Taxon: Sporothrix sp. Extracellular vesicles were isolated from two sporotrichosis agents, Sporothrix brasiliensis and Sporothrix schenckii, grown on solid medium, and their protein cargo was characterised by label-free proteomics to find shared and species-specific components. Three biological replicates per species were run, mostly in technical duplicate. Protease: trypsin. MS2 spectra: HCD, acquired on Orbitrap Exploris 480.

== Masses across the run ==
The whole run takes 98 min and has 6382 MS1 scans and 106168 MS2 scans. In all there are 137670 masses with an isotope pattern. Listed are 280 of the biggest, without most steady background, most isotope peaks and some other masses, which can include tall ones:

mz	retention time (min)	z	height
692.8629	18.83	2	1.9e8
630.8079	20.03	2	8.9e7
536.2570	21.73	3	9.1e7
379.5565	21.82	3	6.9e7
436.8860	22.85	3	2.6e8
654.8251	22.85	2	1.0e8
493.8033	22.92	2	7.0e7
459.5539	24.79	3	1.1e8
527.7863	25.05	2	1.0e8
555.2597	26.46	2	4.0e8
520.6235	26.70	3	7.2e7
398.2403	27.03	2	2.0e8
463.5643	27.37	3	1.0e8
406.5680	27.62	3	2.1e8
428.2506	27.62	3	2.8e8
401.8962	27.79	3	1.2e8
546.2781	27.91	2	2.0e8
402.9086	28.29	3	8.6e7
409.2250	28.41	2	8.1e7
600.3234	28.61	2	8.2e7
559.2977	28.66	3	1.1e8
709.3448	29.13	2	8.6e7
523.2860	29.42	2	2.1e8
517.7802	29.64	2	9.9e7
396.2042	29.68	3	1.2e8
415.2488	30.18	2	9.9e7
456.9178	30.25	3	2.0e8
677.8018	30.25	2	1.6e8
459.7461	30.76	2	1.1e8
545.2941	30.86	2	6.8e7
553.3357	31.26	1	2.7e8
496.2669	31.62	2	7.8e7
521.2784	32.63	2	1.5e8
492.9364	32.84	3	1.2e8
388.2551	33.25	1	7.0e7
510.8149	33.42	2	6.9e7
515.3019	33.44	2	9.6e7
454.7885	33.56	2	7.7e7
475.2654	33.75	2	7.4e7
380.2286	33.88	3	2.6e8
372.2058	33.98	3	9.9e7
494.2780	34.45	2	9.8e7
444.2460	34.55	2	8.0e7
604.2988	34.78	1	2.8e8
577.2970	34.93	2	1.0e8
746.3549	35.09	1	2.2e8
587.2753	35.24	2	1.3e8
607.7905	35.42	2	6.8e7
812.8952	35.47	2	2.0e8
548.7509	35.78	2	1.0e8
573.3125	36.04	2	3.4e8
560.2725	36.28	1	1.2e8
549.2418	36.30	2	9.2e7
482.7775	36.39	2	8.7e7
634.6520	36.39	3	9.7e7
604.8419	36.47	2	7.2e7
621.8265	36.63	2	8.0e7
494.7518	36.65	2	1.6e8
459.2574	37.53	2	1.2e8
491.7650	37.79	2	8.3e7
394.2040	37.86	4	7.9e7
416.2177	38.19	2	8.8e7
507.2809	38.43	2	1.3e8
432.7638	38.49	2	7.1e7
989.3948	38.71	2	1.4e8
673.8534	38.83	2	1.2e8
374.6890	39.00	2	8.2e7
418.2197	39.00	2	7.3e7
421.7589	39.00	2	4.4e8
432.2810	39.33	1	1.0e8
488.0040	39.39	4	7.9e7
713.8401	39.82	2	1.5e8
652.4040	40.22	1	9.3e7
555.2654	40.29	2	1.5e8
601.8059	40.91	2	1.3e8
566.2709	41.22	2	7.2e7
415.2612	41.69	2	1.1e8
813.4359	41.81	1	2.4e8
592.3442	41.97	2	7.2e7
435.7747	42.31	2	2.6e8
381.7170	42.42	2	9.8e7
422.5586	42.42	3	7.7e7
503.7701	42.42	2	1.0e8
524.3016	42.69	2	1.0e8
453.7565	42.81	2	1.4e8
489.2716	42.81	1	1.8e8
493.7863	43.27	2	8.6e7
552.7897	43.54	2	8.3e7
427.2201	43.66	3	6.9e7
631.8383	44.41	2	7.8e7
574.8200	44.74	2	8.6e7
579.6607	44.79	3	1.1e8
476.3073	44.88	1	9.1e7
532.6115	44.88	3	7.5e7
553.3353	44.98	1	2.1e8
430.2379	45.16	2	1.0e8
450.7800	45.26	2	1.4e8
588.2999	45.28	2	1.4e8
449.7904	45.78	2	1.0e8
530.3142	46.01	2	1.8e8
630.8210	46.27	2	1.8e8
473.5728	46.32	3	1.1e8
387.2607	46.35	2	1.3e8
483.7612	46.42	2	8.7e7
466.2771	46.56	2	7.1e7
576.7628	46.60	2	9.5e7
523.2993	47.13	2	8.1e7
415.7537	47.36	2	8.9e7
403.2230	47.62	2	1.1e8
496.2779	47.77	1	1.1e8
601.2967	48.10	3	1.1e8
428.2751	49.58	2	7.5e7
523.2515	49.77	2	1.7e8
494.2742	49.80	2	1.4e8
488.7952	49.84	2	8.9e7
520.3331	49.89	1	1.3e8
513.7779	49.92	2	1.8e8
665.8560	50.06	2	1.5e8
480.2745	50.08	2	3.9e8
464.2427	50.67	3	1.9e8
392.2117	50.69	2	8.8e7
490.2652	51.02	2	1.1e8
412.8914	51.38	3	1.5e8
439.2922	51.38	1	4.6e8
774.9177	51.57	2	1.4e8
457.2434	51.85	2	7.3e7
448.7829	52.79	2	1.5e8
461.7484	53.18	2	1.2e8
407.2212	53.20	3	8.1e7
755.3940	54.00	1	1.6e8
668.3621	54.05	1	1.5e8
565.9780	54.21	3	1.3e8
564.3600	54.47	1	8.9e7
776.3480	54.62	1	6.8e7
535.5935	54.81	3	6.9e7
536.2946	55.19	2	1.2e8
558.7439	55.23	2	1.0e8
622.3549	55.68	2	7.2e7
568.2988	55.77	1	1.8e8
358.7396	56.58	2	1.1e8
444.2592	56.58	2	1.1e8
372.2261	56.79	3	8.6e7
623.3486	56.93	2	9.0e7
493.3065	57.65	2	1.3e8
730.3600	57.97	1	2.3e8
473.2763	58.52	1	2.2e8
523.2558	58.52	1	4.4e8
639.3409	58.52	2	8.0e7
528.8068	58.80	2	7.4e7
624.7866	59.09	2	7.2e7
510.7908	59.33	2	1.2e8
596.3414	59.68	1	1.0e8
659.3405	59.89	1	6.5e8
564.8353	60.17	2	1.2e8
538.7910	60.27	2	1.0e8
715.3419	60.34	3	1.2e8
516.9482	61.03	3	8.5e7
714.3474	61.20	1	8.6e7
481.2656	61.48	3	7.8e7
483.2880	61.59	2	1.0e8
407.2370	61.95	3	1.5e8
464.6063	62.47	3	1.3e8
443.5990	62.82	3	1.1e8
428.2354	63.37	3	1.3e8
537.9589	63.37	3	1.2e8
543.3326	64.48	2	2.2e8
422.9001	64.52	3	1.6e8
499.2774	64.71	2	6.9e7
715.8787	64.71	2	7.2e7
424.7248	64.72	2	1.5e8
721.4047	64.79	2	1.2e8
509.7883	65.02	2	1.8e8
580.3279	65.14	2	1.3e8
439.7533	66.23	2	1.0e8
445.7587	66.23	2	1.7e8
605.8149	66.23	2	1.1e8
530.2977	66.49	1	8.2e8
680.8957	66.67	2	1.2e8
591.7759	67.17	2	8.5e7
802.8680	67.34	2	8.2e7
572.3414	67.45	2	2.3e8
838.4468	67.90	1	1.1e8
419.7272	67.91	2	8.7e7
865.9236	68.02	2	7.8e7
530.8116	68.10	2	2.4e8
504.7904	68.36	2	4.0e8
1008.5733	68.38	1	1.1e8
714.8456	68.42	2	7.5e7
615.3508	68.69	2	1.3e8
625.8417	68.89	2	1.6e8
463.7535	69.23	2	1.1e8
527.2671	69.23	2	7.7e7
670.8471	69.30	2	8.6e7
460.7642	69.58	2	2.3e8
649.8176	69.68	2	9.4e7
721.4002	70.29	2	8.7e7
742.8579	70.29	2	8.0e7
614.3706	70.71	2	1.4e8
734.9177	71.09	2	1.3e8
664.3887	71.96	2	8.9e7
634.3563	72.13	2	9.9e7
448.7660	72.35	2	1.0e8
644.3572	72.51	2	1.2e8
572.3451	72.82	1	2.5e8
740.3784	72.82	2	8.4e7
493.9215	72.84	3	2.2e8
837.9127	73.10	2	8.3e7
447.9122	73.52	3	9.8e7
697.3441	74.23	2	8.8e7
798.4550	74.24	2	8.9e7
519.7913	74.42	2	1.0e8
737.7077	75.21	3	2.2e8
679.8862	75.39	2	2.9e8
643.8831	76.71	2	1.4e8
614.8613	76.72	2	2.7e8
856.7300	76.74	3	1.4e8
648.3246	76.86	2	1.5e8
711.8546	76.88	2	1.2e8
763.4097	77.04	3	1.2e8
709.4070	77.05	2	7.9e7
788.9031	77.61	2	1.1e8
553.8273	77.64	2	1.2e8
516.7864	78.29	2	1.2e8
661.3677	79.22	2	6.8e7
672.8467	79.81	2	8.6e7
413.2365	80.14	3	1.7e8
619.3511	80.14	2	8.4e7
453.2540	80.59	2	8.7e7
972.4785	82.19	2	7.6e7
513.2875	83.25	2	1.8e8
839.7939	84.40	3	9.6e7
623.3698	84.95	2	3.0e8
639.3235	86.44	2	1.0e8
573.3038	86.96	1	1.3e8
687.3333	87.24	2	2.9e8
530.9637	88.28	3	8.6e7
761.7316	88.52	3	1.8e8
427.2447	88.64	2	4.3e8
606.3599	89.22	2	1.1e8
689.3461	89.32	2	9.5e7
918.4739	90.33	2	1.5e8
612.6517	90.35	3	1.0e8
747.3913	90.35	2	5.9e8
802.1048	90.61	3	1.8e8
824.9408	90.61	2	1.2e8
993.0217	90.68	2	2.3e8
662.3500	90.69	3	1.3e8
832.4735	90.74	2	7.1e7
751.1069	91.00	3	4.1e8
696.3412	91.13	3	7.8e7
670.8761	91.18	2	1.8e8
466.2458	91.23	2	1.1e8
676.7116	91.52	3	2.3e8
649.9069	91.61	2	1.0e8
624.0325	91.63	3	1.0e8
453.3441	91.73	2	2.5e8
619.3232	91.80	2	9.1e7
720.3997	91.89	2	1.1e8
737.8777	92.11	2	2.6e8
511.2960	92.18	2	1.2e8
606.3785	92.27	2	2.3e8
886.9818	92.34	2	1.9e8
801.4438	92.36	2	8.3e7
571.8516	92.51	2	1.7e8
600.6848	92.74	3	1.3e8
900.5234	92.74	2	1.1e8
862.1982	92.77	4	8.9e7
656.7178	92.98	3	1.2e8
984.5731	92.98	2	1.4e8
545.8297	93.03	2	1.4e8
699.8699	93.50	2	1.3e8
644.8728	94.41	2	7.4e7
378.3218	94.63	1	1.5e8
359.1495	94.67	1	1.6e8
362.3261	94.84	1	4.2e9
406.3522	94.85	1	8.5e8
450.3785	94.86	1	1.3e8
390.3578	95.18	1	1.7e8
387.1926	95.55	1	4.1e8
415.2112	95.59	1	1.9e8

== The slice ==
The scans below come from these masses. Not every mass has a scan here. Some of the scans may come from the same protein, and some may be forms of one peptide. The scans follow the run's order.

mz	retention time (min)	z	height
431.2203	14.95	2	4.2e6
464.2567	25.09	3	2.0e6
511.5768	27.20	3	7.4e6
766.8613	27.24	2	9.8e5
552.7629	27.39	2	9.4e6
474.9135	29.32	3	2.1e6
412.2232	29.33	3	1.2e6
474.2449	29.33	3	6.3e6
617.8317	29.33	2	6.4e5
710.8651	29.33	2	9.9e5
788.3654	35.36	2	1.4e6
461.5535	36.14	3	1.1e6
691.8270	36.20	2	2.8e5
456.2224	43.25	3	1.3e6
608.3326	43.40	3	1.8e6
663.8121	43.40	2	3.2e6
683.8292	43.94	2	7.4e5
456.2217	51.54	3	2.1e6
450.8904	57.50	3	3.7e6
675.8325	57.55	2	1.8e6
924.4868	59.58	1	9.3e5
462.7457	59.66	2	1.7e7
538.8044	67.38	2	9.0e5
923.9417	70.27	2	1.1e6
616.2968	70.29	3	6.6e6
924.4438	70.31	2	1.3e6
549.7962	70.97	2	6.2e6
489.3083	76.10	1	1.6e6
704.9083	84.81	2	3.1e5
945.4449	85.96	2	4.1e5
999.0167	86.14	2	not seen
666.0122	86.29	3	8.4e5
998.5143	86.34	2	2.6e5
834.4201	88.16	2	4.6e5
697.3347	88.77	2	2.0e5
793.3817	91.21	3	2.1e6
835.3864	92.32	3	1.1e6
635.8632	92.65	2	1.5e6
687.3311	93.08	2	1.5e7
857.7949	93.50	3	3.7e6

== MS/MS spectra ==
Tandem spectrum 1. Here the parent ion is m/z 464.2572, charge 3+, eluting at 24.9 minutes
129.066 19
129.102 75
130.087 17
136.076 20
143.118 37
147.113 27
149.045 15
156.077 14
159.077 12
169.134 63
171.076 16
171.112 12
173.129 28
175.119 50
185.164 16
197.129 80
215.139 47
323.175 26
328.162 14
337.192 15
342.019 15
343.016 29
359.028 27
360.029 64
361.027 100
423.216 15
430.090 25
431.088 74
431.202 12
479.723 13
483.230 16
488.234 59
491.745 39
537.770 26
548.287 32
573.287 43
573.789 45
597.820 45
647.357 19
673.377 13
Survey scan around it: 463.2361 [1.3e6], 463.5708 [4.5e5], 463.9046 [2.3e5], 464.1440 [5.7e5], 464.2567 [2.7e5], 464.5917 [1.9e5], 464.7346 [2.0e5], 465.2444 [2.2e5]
Fragment ions:
175.119 y1 +R
673.377 y6
337.192 y6^2
423.216 y8^2 +GD
491.745 y9^2 +H
548.287 y10^2 +L
597.820 y11^2 +V
647.357 y12^2 +V
197.129 b2 +PV
483.230 y9-17^2
169.134 a2
Suggested sequence: PVVLHGDGSPTRR - 0.99

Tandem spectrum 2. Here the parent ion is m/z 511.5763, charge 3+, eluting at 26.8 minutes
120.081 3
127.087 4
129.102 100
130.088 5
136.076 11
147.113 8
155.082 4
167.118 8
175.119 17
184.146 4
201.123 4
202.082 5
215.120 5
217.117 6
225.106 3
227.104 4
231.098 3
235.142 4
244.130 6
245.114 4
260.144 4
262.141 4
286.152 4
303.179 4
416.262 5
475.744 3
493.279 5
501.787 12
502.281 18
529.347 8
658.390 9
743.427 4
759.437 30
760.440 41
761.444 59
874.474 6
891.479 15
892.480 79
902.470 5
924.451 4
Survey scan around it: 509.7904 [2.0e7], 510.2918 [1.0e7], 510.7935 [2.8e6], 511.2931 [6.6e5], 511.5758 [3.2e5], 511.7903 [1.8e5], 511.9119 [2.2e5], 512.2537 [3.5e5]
Fragment ions:
147.113 y1 +K
202.082 b2 +SN
129.102 y1-18
130.088 y1-17
136.076 imm Y
Suggested sequence: SNNVYGPHQYPEK - 0.60; something unlisted - 0.40

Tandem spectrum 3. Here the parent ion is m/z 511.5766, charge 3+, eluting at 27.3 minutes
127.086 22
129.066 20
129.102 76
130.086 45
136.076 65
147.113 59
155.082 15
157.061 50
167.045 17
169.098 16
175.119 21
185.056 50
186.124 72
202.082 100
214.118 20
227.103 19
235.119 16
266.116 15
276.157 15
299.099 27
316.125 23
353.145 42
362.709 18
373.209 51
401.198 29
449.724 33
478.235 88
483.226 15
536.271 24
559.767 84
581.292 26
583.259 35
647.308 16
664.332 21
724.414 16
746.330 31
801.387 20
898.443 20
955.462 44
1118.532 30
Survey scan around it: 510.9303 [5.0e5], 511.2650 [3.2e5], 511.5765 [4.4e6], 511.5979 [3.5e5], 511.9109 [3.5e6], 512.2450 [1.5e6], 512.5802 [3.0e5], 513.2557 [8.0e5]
Fragment ions:
147.113 y1 +K
276.157 y2 +E
373.209 y3 +P
536.271 y4 +Y
664.332 y5 +Q
801.387 y6 +H
401.198 y6^2
898.443 y7 +P
449.724 y7^2
955.462 y8 +G
478.235 y8^2
1118.532 y9 +Y
559.767 y9^2
202.082 b2 +SN
316.125 b3 +N
129.102 y1-18
130.086 y1-17
647.308 y5-17
185.056 b2-17
299.099 b3-17
127.086 int(GP-28)
155.082 int(GP)
186.124 int(NV-28)
214.118 int(NV)
227.103 int(PE)
235.119 int(PH)
136.076 imm Y
Suggested sequence: SNNVYGPHQYPEK - 0.99

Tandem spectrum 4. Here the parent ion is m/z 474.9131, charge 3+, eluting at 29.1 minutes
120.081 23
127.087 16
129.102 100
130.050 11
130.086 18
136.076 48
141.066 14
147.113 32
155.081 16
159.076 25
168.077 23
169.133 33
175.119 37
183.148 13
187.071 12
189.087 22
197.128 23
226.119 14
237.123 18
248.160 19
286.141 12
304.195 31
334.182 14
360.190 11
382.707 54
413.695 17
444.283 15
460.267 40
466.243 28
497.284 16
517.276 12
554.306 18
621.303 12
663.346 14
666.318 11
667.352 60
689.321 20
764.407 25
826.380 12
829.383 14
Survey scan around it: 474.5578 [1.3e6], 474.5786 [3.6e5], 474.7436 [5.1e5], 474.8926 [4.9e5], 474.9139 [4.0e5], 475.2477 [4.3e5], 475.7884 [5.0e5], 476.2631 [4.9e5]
Fragment ions:
175.119 y1 +R
517.276 y5
689.321 y7 +GD
826.380 y8 +H
413.695 y8^2
187.071 b2 +GE
159.076 a2
Suggested sequence: GEPVVLHGDGSPTR at M+2 - 0.80; something unlisted - 0.20

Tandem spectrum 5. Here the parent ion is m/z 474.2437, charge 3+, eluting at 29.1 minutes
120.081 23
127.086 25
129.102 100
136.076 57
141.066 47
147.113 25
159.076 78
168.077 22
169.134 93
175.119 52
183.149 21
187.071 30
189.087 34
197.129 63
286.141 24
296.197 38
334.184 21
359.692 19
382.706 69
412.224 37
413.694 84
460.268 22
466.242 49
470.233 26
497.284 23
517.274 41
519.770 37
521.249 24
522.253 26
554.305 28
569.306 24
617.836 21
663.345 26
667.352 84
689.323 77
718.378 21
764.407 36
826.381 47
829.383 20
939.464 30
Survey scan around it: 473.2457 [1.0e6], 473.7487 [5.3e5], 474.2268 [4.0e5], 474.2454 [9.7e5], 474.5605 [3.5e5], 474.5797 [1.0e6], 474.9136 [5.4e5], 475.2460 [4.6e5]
Fragment ions:
175.119 y1 +R
517.274 y5
689.323 y7 +GD
826.381 y8 +H
413.694 y8^2
939.464 y9 +L
470.233 y9^2
519.770 y10^2 +V
569.306 y11^2 +V
617.836 y12^2 +P
412.224 y12^3
187.071 b2 +GE
159.076 a2
286.141 int(SPT)
296.197 int(PVV)
Suggested sequence: GEPVVLHGDGSPTR - 0.99

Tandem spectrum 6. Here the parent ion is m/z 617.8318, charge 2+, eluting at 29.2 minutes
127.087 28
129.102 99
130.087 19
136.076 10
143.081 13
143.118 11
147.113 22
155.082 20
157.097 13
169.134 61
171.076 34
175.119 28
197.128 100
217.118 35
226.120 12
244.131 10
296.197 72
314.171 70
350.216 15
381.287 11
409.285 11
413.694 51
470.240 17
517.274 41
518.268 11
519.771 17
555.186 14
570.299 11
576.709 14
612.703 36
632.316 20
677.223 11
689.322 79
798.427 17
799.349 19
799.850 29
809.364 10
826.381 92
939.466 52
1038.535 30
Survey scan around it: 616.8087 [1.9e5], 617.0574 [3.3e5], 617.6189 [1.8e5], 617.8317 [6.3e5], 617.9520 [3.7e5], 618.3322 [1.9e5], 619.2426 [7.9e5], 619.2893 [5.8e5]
Relative to scan 1, the neutral mass is about 156.10 Da lighter. The peaks in common include that scan's b2 and y1. Shifted by that mass, divided by the ion's charge: scan 1's y6 to 517.274 (y5 here), y9^2 to 413.694 (y8^2 here), y10^2 to 470.240 (y9^2 here), y11^2 to 519.771 (y10^2 here).
Fragment ions:
175.119 y1 +R
517.274 y5
689.322 y7 +GD
826.381 y8 +H
413.694 y8^2
939.466 y9 +L
470.240 y9^2
1038.535 y10 +V
519.771 y10^2
197.128 b2 +PV
296.197 b3 +V
409.285 b4 +L
169.134 a2
381.287 a4
350.216 int(VLH)
Suggested sequence: PVVLHGDGSPTR - 0.99

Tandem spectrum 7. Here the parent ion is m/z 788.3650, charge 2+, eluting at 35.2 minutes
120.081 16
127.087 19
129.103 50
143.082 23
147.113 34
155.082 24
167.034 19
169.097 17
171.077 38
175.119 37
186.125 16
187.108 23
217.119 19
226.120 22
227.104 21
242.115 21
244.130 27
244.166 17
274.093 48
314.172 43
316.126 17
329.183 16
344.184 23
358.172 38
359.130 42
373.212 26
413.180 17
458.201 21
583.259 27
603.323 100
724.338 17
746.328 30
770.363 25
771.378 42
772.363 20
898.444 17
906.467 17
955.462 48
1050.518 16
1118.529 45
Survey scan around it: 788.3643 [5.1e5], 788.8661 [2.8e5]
Compared with scan 3, this peptide measures about 43.01 Da heavier. The peaks in common include scan 3's y1, y3, y7, y8 and y9. Moved by the same mass: that scan's b3 to 359.130.
Fragment ions:
147.113 y1 +K
373.212 y3 +PE
898.444 y7
955.462 y8 +G
1118.529 y9 +Y
359.130 b3 +[Carbamyl]-SNN
458.201 b4 +V
129.103 y1-18
Suggested sequence: [Carbamyl]-SNNVYGPHQYPEK - 0.85; something unlisted - 0.15

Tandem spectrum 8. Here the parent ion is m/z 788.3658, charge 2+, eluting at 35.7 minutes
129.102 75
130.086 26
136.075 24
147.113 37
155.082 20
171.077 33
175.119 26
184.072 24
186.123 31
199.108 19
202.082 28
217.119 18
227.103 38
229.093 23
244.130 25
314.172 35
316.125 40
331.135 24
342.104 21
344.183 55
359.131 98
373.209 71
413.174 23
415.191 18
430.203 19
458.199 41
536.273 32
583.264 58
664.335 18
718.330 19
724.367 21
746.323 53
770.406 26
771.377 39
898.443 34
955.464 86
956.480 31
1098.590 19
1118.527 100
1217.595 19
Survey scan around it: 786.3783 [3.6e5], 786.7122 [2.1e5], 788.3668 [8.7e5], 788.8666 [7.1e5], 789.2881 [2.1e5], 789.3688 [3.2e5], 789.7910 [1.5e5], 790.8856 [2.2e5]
The same precursor as scan 7. Recurring here: that scan's b3, b4, y1, y3, y7, y8 and y9.
Fragment ions:
147.113 y1 +K
373.209 y3 +PE
536.273 y4 +Y
664.335 y5 +Q
898.443 y7 +PH
955.464 y8 +G
1118.527 y9 +Y
1217.595 y10 +V
359.131 b3 +[Carbamyl]-SNN
458.199 b4 +V
129.102 y1-18
130.086 y1-17
342.104 b3-17
331.135 a3
430.203 a4
155.082 int(GP)
199.108 int(PE-28)
227.103 int(PE)
229.093 int(NN)
136.075 imm Y
Suggested sequence: [Carbamyl]-SNNVYGPHQYPEK - 0.60; something unlisted - 0.40

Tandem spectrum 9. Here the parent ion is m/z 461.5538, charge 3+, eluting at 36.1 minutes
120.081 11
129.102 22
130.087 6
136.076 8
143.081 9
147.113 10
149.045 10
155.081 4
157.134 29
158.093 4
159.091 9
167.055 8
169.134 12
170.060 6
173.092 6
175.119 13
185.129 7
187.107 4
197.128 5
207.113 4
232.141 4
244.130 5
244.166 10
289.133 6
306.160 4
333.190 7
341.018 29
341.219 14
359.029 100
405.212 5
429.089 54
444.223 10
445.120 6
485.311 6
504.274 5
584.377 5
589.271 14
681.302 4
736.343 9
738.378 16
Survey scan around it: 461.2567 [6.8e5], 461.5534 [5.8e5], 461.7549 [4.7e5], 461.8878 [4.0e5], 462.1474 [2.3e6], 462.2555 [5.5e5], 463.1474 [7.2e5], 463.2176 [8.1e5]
Fragment ions:
147.113 y1 +K
681.302 y5
143.081 b2 +AA
129.102 y1-18
130.087 y1-17
136.076 imm Y
Suggested sequence: AAAEM[Oxidation]LVHSYM[Oxidation]K - 0.90

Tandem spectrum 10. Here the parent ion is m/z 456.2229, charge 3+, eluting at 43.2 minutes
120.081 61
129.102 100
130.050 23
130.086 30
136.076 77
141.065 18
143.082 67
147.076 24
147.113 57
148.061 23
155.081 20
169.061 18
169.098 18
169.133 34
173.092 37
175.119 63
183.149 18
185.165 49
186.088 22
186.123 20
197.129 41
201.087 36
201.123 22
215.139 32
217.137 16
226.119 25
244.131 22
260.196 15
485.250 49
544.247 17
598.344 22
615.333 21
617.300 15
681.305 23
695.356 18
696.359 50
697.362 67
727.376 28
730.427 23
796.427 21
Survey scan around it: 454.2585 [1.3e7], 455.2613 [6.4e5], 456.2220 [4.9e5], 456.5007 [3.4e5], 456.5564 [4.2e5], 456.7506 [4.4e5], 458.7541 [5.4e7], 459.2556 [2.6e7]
Compared with scan 9, the neutral mass is about 15.99 Da lighter. Recurring here: that scan's b2, y1 and y5.
Fragment ions:
147.113 y1 +K
544.247 y4 +SYM[Oxidation]
681.305 y5 +H
143.082 b2 +AA
129.102 y1-18
130.086 y1-17
617.300 y5-64
186.123 a3
136.076 imm Y
Suggested sequence: AAAEMLVHSYM[Oxidation]K - 0.90

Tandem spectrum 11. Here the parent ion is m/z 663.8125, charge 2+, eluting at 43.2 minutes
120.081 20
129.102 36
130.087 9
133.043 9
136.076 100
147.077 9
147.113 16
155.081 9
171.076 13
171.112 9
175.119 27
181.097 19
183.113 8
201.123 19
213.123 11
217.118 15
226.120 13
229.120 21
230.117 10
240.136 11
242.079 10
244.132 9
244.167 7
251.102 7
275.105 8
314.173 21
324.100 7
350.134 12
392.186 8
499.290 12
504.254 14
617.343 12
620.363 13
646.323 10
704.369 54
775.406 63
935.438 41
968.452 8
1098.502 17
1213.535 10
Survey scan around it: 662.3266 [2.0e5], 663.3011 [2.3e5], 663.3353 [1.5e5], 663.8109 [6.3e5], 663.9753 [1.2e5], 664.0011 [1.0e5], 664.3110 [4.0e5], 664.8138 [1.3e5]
Fragment ions:
175.119 y1 +R
504.254 y4 +NNT
617.343 y5 +L
704.369 y6 +S
775.406 y7 +A
935.438 y8 +C[Carbamidomethyl]
1098.502 y9 +Y
1213.535 y10 +D
229.120 b2 +LD
392.186 b3 +Y
201.123 a2
324.100 int(YC[Carbamidomethyl])
133.043 imm C(cam)
136.076 imm Y
Suggested sequence: LDYC[Carbamidomethyl]ASLNNTR - 0.99

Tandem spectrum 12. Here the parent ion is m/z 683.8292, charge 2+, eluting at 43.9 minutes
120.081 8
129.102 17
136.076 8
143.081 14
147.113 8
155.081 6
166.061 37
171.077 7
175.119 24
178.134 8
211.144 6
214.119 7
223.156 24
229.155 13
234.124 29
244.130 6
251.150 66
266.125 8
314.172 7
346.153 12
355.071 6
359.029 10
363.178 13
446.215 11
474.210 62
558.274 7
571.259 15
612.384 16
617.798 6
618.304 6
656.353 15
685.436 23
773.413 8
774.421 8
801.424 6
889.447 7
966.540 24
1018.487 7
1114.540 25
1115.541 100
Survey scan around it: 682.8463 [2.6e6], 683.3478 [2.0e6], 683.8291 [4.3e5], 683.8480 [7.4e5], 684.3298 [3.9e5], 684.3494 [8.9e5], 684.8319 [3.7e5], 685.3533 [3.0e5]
Fragment ions:
147.113 y1 +K
143.081 b2 +AA
214.119 b3 +A
129.102 y1-18
136.076 imm Y
Suggested sequence: AAAEM[Oxidation]LVHSYMK - 0.55; AAAEMLVHSYM[Oxidation]K - 0.35
The peaks do not settle the modification site.

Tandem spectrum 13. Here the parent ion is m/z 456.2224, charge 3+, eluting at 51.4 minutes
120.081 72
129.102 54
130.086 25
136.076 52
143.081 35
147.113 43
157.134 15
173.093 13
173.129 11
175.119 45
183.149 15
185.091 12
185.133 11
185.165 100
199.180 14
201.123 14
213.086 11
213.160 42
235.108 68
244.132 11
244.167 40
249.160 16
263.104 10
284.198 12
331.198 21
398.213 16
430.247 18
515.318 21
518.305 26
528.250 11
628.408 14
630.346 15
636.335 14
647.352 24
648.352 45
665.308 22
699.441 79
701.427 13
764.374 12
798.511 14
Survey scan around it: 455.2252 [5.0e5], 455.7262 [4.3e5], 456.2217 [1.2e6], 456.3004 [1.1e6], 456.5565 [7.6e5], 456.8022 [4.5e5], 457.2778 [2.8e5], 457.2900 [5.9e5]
Compared with scan 9, the neutral mass is about 15.99 Da lighter. Shared peaks include scan 9's b2 and y1. Moved by the same mass: scan 9's y5 to 665.308.
Fragment ions:
147.113 y1 +K
528.250 y4 +SYM
665.308 y5 +H
764.374 y6 +V
143.081 b2 +AA
129.102 y1-18
130.086 y1-17
136.076 imm Y
Suggested sequence: AAAEM[Oxidation]LVHSYMK - 0.90

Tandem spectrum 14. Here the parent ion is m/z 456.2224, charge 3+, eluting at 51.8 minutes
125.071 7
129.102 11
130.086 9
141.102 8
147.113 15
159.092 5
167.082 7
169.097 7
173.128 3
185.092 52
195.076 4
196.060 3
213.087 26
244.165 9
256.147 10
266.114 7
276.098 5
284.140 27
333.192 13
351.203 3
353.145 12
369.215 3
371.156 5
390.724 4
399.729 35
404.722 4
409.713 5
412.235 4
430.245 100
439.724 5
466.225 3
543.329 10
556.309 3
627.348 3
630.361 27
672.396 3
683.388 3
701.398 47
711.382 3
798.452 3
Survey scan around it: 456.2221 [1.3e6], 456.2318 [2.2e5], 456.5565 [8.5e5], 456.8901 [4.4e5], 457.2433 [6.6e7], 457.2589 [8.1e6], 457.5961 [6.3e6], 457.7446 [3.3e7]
Fragment ions:
147.113 y1 +K
129.102 y1-18
130.086 y1-17
125.071 b2-18
Suggested sequence: AAAEM[Oxidation]LVHSYMK - 0.50; AAAEMLVHSYM[Oxidation]K - 0.10; something unlisted - 0.40
The peaks do not settle the modification site.

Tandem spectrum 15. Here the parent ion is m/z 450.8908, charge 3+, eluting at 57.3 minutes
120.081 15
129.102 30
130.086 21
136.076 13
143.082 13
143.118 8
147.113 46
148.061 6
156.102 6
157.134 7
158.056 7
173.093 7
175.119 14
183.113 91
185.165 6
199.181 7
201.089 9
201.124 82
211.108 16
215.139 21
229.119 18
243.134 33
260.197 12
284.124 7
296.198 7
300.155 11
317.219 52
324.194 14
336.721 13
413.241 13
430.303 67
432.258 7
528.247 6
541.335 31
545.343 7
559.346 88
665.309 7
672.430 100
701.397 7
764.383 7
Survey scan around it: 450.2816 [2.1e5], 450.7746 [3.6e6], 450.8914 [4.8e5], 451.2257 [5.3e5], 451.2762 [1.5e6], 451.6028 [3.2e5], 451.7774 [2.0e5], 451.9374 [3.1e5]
Against scan 13, the neutral mass is about 15.99 Da lighter. The peaks in common include that scan's b2, y1, y4, y5 and y6.
Fragment ions:
147.113 y1 +K
528.247 y4 +SYM
665.309 y5 +H
764.383 y6 +V
143.082 b2 +AA
129.102 y1-18
130.086 y1-17
136.076 imm Y
Suggested sequence: AAAEMLVHSYMK - 0.90

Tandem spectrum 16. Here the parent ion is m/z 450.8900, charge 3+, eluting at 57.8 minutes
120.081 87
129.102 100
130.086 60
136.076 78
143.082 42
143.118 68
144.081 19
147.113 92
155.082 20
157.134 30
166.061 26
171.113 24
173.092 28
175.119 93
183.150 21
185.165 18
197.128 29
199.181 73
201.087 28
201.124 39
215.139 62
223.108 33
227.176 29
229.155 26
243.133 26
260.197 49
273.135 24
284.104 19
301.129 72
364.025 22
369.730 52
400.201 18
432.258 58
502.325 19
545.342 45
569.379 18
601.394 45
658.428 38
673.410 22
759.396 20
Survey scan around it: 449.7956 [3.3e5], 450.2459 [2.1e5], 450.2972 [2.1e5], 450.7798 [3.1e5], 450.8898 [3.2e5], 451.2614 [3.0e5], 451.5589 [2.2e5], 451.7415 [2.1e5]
Fragment ions:
147.113 y1 +K
143.082 b2 +AA
129.102 y1-18
130.086 y1-17
136.076 imm Y
Suggested sequence: AAAEMLVHSYMK - 0.60; something unlisted - 0.40

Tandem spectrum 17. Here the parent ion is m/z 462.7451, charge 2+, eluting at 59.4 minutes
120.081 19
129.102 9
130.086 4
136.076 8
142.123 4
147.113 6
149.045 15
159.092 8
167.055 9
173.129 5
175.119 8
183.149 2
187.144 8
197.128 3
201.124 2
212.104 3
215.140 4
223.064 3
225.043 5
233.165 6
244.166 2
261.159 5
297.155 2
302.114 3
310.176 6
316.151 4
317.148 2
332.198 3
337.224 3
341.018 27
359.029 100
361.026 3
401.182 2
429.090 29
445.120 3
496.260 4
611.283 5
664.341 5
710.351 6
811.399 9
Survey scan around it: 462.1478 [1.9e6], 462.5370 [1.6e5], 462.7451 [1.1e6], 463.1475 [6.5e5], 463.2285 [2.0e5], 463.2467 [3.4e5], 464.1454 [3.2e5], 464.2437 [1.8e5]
Fragment ions:
147.113 y1 +K
310.176 y2 +Y
496.260 y3 +W
611.283 y4 +D
710.351 y5 +V
811.399 y6 +T
215.140 b2 +IT
129.102 y1-18
130.086 y1-17
197.128 b2-18
187.144 a2
316.151 int(TVD)
401.182 int(VDW)
136.076 imm Y
159.092 imm W
Suggested sequence: ITVDWYK - 0.99

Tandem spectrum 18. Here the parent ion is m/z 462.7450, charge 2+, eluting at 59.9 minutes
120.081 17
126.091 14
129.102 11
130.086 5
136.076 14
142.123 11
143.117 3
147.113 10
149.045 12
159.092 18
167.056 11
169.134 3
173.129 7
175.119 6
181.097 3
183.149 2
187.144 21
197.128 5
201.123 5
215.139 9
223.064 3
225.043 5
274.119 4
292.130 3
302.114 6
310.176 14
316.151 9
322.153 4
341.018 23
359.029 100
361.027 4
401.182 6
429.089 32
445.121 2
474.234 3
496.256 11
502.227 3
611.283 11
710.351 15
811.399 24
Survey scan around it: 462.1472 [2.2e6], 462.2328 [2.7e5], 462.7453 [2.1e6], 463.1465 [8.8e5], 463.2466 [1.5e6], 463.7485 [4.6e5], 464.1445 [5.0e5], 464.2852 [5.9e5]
Same precursor as scan 17. The peaks in common include scan 17's b2, y1, y2, y3, y4, y5 and y6.
Fragment ions:
147.113 y1 +K
310.176 y2 +Y
496.256 y3 +W
611.283 y4 +D
710.351 y5 +V
811.399 y6 +T
215.139 b2 +IT
129.102 y1-18
130.086 y1-17
197.128 b2-18
187.144 a2
316.151 int(TVD)
401.182 int(VDW)
502.227 int(TVDW)
136.076 imm Y
159.092 imm W
Suggested sequence: ITVDWYK - 0.99

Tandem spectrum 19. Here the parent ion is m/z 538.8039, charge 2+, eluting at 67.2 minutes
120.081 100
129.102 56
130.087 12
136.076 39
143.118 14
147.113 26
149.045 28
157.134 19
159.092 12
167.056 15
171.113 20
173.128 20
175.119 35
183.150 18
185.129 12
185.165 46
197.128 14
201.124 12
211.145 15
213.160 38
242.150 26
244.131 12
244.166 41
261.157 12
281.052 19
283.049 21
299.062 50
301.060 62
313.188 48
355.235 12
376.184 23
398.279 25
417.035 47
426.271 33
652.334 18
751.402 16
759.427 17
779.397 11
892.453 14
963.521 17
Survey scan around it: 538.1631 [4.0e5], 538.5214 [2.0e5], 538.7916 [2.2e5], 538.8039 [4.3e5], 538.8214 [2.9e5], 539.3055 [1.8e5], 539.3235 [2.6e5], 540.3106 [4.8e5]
Fragment ions:
147.113 y1 +K
244.166 y2 +P
759.427 y7
963.521 y9 +GF
171.113 b2 +IG
129.102 y1-18
130.087 y1-17
143.118 a2
120.081 imm F
Suggested sequence: IGFSTDVLPK - 0.99

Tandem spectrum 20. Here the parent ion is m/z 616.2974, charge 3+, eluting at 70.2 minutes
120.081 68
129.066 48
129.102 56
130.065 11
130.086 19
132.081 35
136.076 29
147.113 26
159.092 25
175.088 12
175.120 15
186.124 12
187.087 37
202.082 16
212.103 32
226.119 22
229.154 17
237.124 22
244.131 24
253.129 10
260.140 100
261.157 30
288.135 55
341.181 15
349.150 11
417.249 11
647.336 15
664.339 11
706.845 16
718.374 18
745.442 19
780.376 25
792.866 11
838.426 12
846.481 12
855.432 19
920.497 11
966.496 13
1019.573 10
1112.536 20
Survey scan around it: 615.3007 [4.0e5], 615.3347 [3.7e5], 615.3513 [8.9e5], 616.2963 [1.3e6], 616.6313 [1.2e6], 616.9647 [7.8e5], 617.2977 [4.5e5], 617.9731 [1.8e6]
Fragment ions:
147.113 y1 +K
261.157 y2 +N
417.249 y4 +GV
647.336 y6 +TE
718.374 y7 +A
855.432 y8 +H
1112.536 y10 +EQ
706.845 y13^2 +SNV
780.376 y14^2 +F
288.135 b2 +TW
129.102 y1-18
130.086 y1-17
244.131 y2-17
260.140 a2
202.082 int(SN)
349.150 int(FSN)
120.081 imm F
159.092 imm W
Suggested sequence: TWFSNVEQHATEGVNK - 0.99

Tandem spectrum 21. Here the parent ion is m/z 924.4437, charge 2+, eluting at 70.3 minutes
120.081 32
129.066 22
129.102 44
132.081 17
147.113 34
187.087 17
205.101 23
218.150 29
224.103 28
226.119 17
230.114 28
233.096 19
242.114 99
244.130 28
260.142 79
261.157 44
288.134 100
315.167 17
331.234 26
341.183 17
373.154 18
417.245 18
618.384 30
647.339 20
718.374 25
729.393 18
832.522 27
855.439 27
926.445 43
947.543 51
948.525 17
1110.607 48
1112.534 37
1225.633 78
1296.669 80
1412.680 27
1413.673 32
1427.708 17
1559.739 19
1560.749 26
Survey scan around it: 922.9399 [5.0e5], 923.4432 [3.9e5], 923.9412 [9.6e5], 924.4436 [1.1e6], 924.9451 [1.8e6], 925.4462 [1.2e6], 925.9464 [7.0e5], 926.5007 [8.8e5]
Fragment ions:
147.113 y1 +K
261.157 y2 +N
417.245 y4 +GV
647.339 y6 +TE
718.374 y7 +A
855.439 y8 +H
1112.534 y10 +EQ
1412.680 y13 +SNV
1559.739 y14 +F
288.134 b2 +TW
129.102 y1-18
244.130 y2-17
260.142 a2
120.081 imm F
1413.673 y13 M+1
1560.749 y14 M+1
Suggested sequence: TWFSNVEQHATEGVNK at M+1 - 0.99

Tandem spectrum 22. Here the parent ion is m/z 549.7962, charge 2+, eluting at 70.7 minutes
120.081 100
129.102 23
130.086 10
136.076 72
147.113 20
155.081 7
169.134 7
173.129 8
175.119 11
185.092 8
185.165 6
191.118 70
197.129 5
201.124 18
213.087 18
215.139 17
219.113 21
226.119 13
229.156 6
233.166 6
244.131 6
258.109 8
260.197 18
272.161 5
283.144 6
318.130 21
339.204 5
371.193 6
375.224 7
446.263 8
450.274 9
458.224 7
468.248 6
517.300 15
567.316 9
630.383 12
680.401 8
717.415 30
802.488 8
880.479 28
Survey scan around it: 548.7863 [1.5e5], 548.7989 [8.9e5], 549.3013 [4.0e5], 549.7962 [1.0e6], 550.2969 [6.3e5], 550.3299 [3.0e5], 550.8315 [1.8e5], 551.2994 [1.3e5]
Fragment ions:
147.113 y1 +K
260.197 y2 +I
375.224 y3 +D
446.263 y4 +A
517.300 y5 +A
630.383 y6 +L
717.415 y7 +S
880.479 y8 +Y
219.113 b2 +AF
129.102 y1-18
130.086 y1-17
191.118 a2
173.129 int(SL-28)
201.124 int(SL)
258.109 int(AAD)
272.161 int(SLA)
371.193 int(LAAD)
120.081 imm F
136.076 imm Y
Suggested sequence: AFYSLAADIK - 0.99

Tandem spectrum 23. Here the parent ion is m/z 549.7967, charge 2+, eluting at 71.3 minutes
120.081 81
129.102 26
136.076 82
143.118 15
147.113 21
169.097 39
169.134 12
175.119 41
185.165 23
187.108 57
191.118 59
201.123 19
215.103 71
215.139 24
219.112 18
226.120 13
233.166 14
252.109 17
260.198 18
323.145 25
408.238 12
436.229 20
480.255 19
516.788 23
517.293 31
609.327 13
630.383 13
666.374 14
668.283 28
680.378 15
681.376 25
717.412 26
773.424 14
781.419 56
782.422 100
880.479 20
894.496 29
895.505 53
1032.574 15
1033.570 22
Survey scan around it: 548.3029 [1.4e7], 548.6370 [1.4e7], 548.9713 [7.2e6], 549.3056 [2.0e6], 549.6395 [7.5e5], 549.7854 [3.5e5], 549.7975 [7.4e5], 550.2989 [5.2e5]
Same precursor as scan 22. The peaks in common include that scan's b2, y1, y2, y5, y6, y7 and y8.
Fragment ions:
147.113 y1 +K
260.198 y2 +I
517.293 y5 +AAD
630.383 y6 +L
717.412 y7 +S
880.479 y8 +Y
219.112 b2 +AF
129.102 y1-18
191.118 a2
120.081 imm F
136.076 imm Y
Suggested sequence: AFYSLAADIK - 0.99

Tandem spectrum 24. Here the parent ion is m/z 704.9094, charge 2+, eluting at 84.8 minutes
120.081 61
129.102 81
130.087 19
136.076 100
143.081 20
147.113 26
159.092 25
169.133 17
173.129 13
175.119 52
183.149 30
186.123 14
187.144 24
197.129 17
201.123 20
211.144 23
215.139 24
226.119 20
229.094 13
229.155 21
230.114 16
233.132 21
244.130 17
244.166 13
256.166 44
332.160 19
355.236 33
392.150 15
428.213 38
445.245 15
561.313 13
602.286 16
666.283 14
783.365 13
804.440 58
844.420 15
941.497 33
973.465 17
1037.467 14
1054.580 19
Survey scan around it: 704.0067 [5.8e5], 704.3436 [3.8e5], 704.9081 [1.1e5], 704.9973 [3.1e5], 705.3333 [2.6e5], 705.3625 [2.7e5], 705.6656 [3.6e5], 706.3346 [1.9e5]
Fragment ions:
175.119 y1 +R
804.440 y7
941.497 y8 +H
1054.580 y9 +I
143.081 b1 +[Carbamyl]-V
256.166 b2 +I
355.236 b3 +V
561.313 b10^2
120.081 imm F
Suggested sequence: [Carbamyl]-VIVIHPGSQFLR - 0.85; something unlisted - 0.15

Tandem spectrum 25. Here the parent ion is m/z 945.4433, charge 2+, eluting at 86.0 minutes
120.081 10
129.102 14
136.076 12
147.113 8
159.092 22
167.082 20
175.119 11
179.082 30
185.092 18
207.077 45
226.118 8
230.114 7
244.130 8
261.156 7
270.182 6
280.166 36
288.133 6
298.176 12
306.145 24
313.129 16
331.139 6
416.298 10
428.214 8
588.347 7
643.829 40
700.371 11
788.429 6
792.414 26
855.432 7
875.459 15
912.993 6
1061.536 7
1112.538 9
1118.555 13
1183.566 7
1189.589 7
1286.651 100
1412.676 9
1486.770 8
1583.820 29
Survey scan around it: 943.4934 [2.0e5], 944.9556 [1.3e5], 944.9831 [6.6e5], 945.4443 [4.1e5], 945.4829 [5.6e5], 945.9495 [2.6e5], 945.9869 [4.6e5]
Fragment ions:
147.113 y1 +K
261.156 y2 +N
855.432 y8
428.214 y8^2
1112.538 y10 +EQ
1412.676 y13 +SNV
331.139 b2 +[Carbamyl]-TW
129.102 y1-18
244.130 y2-17
700.371 y7-18
313.129 b2-18
120.081 imm F
159.092 imm W
Suggested sequence: [Carbamyl]-TWFSNVEQHATEGVNK - 0.40; something unlisted - 0.60

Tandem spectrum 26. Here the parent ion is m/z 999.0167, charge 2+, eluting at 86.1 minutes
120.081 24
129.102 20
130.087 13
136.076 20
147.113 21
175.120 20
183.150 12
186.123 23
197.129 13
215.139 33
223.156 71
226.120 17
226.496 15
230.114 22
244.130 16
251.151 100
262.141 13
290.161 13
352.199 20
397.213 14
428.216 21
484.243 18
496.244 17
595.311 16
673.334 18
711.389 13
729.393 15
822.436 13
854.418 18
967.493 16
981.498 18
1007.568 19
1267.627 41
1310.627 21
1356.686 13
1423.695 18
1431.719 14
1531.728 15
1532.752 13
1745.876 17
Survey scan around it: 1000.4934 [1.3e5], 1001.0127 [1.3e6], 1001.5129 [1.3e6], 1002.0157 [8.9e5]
Fragment ions:
147.113 y1 +K
262.141 y2 +D
496.244 y4 +SF
595.311 y5 +V
822.436 y7 +NI
1267.627 y11
1531.728 y13 +TY
1745.876 y15 +TI
251.151 b2 +HL
352.199 b3 +T
729.393 b6 +ITY
129.102 y1-18
130.087 y1-17
244.130 y2-18
967.493 y8-18
484.243 y8-18^2
711.389 b6-18
223.156 a2
197.129 int(LT-18)
215.139 int(LT)
673.334 int(PNAYNI)
120.081 imm F
136.076 imm Y
Suggested sequence: HLTITYPNAYNIVSFDK at M+1 - 0.99

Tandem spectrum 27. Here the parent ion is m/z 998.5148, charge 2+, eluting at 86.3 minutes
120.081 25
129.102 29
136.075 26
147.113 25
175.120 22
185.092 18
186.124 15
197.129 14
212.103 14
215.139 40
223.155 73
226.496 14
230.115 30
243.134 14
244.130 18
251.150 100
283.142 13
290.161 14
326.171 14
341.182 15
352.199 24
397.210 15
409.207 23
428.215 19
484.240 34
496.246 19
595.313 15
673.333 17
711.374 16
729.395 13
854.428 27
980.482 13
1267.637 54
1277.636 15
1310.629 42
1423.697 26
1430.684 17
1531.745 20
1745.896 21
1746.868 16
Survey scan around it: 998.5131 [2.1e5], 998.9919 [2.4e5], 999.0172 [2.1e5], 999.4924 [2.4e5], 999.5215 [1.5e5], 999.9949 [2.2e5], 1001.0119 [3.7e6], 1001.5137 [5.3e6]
Fragment ions:
147.113 y1 +K
409.207 y3 +FD
496.246 y4 +S
595.313 y5 +V
1267.637 y11
1430.684 y12 +Y
1531.745 y13 +T
1745.896 y15 +TI
251.150 b2 +HL
352.199 b3 +T
729.395 b6 +ITY
129.102 y1-18
244.130 y2-18
484.240 y8-18^2
711.374 b6-18
223.155 a2
197.129 int(LT-18)
212.103 int(PN)
215.139 int(LT)
283.142 int(PNA)
673.333 int(PNAYNI)
120.081 imm F
136.075 imm Y
Suggested sequence: HLTITYPNAYNIVSFDK - 0.99

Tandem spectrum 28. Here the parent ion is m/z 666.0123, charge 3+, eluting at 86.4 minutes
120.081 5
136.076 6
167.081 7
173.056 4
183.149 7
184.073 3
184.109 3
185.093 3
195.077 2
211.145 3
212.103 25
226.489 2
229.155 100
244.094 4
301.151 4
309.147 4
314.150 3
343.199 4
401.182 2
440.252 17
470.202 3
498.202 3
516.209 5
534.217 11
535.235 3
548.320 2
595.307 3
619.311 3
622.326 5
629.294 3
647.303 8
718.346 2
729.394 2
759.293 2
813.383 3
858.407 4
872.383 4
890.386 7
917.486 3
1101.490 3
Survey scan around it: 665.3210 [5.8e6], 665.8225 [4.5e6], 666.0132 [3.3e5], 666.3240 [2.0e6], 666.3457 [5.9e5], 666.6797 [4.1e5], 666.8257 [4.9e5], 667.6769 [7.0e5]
Fragment ions:
595.307 y5
729.394 b6
548.320 b5-18
120.081 imm F
136.076 imm Y
Suggested sequence: HLTITYPNAYNIVSFDK - 0.60; something unlisted - 0.40

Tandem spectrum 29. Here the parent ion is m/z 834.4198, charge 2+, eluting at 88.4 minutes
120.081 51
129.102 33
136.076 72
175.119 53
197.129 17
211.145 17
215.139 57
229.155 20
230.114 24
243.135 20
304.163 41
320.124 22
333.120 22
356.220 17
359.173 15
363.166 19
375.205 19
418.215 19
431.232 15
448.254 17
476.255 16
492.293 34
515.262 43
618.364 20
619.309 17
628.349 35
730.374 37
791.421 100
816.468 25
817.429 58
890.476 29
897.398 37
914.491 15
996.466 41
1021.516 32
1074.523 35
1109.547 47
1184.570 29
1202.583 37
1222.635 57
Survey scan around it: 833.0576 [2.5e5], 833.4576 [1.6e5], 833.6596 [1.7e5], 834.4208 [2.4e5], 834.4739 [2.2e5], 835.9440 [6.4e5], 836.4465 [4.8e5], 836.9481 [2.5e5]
Fragment ions:
175.119 y1 +R
304.163 y2 +E
619.309 y5 +VTD
897.398 y7 +YD
996.466 y8 +V
1109.547 y9 +L
1222.635 y10 +L
333.120 b4
431.232 int(M[Oxidation]GIL)
136.076 imm Y
Suggested sequence: GAM[Oxidation]GILLVYDVTDER - 0.99

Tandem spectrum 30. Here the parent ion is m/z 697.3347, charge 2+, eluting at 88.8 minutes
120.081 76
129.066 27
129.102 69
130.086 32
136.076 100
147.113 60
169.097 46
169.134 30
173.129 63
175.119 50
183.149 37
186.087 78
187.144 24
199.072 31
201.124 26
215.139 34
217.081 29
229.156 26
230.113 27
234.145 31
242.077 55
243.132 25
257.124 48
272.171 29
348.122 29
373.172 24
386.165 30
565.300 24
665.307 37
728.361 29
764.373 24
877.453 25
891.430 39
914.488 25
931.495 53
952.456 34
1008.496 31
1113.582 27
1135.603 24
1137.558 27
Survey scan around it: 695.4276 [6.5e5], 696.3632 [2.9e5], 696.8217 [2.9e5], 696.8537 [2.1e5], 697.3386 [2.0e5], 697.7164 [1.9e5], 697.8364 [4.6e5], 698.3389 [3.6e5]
Relative to scan 15, this peptide measures about 43.00 Da heavier. The peaks in common include that scan's y1, y5 and y6. Moved by the same mass: scan 15's b2 to 186.087.
Fragment ions:
147.113 y1 +K
665.307 y5
764.373 y6 +V
877.453 y7 +L
1008.496 y8 +M
1137.558 y9 +E
186.087 b2 +[Carbamyl]-AA
257.124 b3 +A
386.165 b4 +E
129.102 y1-18
130.086 y1-17
136.076 imm Y
Suggested sequence: [Carbamyl]-AAAEMLVHSYMK - 0.70; something unlisted - 0.30

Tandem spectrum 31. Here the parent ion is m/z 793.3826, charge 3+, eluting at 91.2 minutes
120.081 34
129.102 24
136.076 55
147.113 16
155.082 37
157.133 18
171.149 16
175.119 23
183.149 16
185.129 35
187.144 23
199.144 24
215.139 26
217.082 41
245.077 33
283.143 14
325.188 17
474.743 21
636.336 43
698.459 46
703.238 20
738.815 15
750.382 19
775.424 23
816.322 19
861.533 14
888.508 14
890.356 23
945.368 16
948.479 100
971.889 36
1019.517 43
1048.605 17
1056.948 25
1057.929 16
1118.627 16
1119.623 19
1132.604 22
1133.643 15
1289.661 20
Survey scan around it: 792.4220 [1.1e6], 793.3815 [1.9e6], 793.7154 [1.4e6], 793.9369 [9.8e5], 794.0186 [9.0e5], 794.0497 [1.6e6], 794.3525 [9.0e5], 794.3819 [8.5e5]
Fragment ions: nothing assigned
Suggested sequence: unassigned

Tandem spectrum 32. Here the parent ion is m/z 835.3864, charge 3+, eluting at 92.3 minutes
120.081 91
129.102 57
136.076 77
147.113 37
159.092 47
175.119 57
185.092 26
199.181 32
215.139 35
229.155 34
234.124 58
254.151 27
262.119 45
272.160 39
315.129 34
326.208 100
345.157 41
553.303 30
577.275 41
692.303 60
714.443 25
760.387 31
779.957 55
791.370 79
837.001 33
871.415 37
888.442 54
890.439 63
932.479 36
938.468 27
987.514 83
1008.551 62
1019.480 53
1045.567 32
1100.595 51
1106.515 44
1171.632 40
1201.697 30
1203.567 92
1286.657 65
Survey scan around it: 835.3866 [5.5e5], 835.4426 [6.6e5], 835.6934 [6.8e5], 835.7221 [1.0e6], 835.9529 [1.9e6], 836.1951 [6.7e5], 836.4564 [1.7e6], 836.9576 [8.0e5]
Fragment ions:
175.119 y1 +R
577.275 y4 +C[Carbamidomethyl]LE
692.303 y5 +D
791.370 y6 +V
890.439 y7 +V
1019.480 y8 +E
1106.515 y9 +S
1203.567 y10 +P
262.119 b2 +NF
345.157 b3-18
234.124 a2
185.092 int(PS)
215.139 int(IT)
120.081 imm F
136.076 imm Y
Suggested sequence: NFTFYQGDITNPSEVVDC[Carbamidomethyl]LER - 0.90

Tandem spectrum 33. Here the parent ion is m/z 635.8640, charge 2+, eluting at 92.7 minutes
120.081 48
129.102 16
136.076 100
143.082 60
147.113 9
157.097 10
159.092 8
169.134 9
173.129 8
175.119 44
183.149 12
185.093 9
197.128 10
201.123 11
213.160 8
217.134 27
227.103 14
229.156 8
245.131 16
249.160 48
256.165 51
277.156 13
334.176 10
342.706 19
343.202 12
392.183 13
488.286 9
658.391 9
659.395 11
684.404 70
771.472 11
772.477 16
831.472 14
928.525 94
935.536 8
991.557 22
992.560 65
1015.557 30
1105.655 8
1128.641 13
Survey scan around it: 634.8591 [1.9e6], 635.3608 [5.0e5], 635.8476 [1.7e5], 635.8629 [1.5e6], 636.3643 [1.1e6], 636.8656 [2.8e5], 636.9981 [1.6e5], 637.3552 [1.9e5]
Fragment ions:
175.119 y1 +R
488.286 y4 +VVD
684.404 y6 +PV
342.706 y6^2
831.472 y7 +F
928.525 y8 +P
1015.557 y9 +S
1128.641 y10 +L
143.082 b1 +[Carbamyl]-V
256.165 b2 +L
157.097 int(SP-28)
169.134 int(PV-28)
173.129 int(LS-28)
185.093 int(SP)
197.128 int(PV)
201.123 int(LS)
120.081 imm F
Suggested sequence: [Carbamyl]-VLSPFPVVVDR - 0.85; something unlisted - 0.15

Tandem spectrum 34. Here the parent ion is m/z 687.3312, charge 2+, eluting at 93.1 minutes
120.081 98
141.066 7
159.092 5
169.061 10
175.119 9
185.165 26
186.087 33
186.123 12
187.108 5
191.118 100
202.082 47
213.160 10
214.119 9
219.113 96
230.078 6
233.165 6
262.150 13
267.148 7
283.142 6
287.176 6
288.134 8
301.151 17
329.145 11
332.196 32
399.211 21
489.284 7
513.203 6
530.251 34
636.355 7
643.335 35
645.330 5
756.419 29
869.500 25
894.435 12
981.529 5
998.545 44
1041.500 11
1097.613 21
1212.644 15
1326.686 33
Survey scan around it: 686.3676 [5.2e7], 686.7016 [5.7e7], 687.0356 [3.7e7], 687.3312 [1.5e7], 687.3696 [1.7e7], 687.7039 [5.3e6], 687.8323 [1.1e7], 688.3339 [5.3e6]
Fragment ions:
489.284 y4
636.355 y5 +F
894.435 y7 +EE
1041.500 y8 +F
186.087 b2 +AN
169.061 b2-17
120.081 imm F
159.092 imm W
Suggested sequence: ANFFEEFGVWK - 0.99

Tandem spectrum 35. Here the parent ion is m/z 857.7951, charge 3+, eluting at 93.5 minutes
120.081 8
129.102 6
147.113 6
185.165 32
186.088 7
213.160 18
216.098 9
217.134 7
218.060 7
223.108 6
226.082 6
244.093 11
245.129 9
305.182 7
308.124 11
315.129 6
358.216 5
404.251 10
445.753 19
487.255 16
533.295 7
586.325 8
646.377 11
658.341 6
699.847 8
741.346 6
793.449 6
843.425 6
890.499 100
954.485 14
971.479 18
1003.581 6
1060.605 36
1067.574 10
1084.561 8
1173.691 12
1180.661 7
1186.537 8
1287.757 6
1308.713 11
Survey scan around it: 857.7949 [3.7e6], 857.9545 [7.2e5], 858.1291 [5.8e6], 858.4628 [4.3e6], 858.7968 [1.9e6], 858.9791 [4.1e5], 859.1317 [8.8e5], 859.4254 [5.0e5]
Fragment ions:
147.113 y1 +K
305.182 y3 +SA
404.251 y4 +V
533.295 y5 +E
646.377 y6 +I
793.449 y7 +F
890.499 y8 +P
445.753 y8^2
1003.581 y9 +I
1060.605 y10 +G
1173.691 y11 +L
213.160 b2 +VI
658.341 b6
843.425 b8 +GQ
971.479 b9 +Q
1084.561 b10 +L
129.102 y1-18
185.165 a2
186.088 int(QG)
216.098 int(NE-28)
217.134 int(PF-28)
226.082 int(NE-18)
244.093 int(NE)
245.129 int(PF)
315.129 int(EQG)
487.255 int(PFIE)
586.325 int(PFIEV)
120.081 imm F
Suggested sequence: VISTEQGQQLANELGIPFIEVSAK - 0.99
Probably mixed in: SYGVGALINATGTLSYK/2 at m/z 857.96, with b3 308.124, y9 954.485, y10 1067.574, y11 1180.661, y13 1308.713

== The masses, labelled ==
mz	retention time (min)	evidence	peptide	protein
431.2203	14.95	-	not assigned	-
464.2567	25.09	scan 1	PVVLHGDGSPTRR	NAD(P)-binding domain-containing protein (A0ABP0DWX0)
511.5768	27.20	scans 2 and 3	SNNVYGPHQYPEK	NAD(P)-binding domain-containing protein (A0ABP0DWX0)
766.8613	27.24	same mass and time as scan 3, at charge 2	SNNVYGPHQYPEK	NAD(P)-binding domain-containing protein (A0ABP0DWX0)
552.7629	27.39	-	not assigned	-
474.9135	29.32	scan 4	GEPVVLHGDGSPTR at M+2 (uncertain)	NAD(P)-binding domain-containing protein (A0ABP0DWX0), if the peptide is right
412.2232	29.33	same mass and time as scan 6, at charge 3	PVVLHGDGSPTR	NAD(P)-binding domain-containing protein (A0ABP0DWX0)
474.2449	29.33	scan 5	GEPVVLHGDGSPTR	NAD(P)-binding domain-containing protein (A0ABP0DWX0)
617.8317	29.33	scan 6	PVVLHGDGSPTR	NAD(P)-binding domain-containing protein (A0ABP0DWX0)
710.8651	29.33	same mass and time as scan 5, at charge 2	GEPVVLHGDGSPTR	NAD(P)-binding domain-containing protein (A0ABP0DWX0)
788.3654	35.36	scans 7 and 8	[Carbamyl]-SNNVYGPHQYPEK	NAD(P)-binding domain-containing protein (A0ABP0DWX0)
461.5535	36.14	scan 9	AAAEM[Oxidation]LVHSYM[Oxidation]K	NAD(P)-binding domain-containing protein (A0ABP0DWX0)
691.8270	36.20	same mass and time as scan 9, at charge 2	AAAEM[Oxidation]LVHSYM[Oxidation]K	NAD(P)-binding domain-containing protein (A0ABP0DWX0)
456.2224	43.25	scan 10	AAAEMLVHSYM[Oxidation]K	NAD(P)-binding domain-containing protein (A0ABP0DWX0)
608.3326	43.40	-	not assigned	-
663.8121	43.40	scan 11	LDYC[Carbamidomethyl]ASLNNTR	NAD(P)-binding domain-containing protein (A0ABP0DWX0)
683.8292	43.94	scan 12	AAAEM[Oxidation]LVHSYMK (site uncertain)	NAD(P)-binding domain-containing protein (A0ABP0DWX0)
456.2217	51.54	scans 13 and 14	AAAEM[Oxidation]LVHSYMK	NAD(P)-binding domain-containing protein (A0ABP0DWX0)
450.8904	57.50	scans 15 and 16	AAAEMLVHSYMK	NAD(P)-binding domain-containing protein (A0ABP0DWX0)
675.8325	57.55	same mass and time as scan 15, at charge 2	AAAEMLVHSYMK	NAD(P)-binding domain-containing protein (A0ABP0DWX0)
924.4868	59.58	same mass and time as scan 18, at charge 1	ITVDWYK	NAD(P)-binding domain-containing protein (A0ABP0DWX0)
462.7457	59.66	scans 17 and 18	ITVDWYK	NAD(P)-binding domain-containing protein (A0ABP0DWX0)
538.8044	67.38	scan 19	IGFSTDVLPK	ARP8
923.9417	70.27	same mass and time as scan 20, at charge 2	TWFSNVEQHATEGVNK	SEC4
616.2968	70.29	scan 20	TWFSNVEQHATEGVNK	SEC4
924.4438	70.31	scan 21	TWFSNVEQHATEGVNK at M+1	SEC4
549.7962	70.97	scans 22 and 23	AFYSLAADIK	SEC4
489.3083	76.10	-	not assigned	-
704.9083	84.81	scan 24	[Carbamyl]-VIVIHPGSQFLR	ARP8
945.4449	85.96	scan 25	[Carbamyl]-TWFSNVEQHATEGVNK (only a guess)	SEC4, if the peptide is right
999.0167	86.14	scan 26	HLTITYPNAYNIVSFDK at M+1	NAD(P)-binding domain-containing protein (A0ABP0DWX0)
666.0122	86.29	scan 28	HLTITYPNAYNIVSFDK (uncertain)	NAD(P)-binding domain-containing protein (A0ABP0DWX0), if the peptide is right
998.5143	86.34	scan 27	HLTITYPNAYNIVSFDK	NAD(P)-binding domain-containing protein (A0ABP0DWX0)
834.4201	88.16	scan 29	GAM[Oxidation]GILLVYDVTDER	SEC4
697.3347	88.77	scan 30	[Carbamyl]-AAAEMLVHSYMK (uncertain)	NAD(P)-binding domain-containing protein (A0ABP0DWX0), if the peptide is right
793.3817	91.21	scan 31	not assigned	-
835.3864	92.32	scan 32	NFTFYQGDITNPSEVVDC[Carbamidomethyl]LER	NAD(P)-binding domain-containing protein (A0ABP0DWX0)
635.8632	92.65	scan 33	[Carbamyl]-VLSPFPVVVDR	NAD(P)-binding domain-containing protein (A0ABP0DWX0)
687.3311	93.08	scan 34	ANFFEEFGVWK	NAD(P)-binding domain-containing protein (A0ABP0DWX0)
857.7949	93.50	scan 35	VISTEQGQQLANELGIPFIEVSAK	a variant or close relative of SEC4

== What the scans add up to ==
- Scans 1, 3, 5, 6, 7, 9, 10, 11, 12, 13, 15, 17, 18, 26, 27, 32, 33 and 34: 11 peptides of NAD(P)-binding domain-containing protein (SEPCBS119000_005274, A0ABP0DWX0, Sporothrix epigloea). These scans cover residues 16-26, 62-89, 96-116, 200-211, 222-234, 246-260, 356-362 and 375-385 of its 407 residues. Scans 2, 4, 8, 14, 16, 28 and 30 may belong here too.
- Scans 19 and 24: 2 peptides of Actin-like protein arp8 (ARP8, A0ABP0D1F8, Sporothrix eucalyptigena). These scans cover residues 100-121 of its 907 residues.
- Scans 20, 21, 22, 23, 29 and 35: 4 peptides of GTP-binding protein (SEC4, A0ABP0C927, Sporothrix eucalyptigena) or of its close relatives. Scan 25 may belong here too.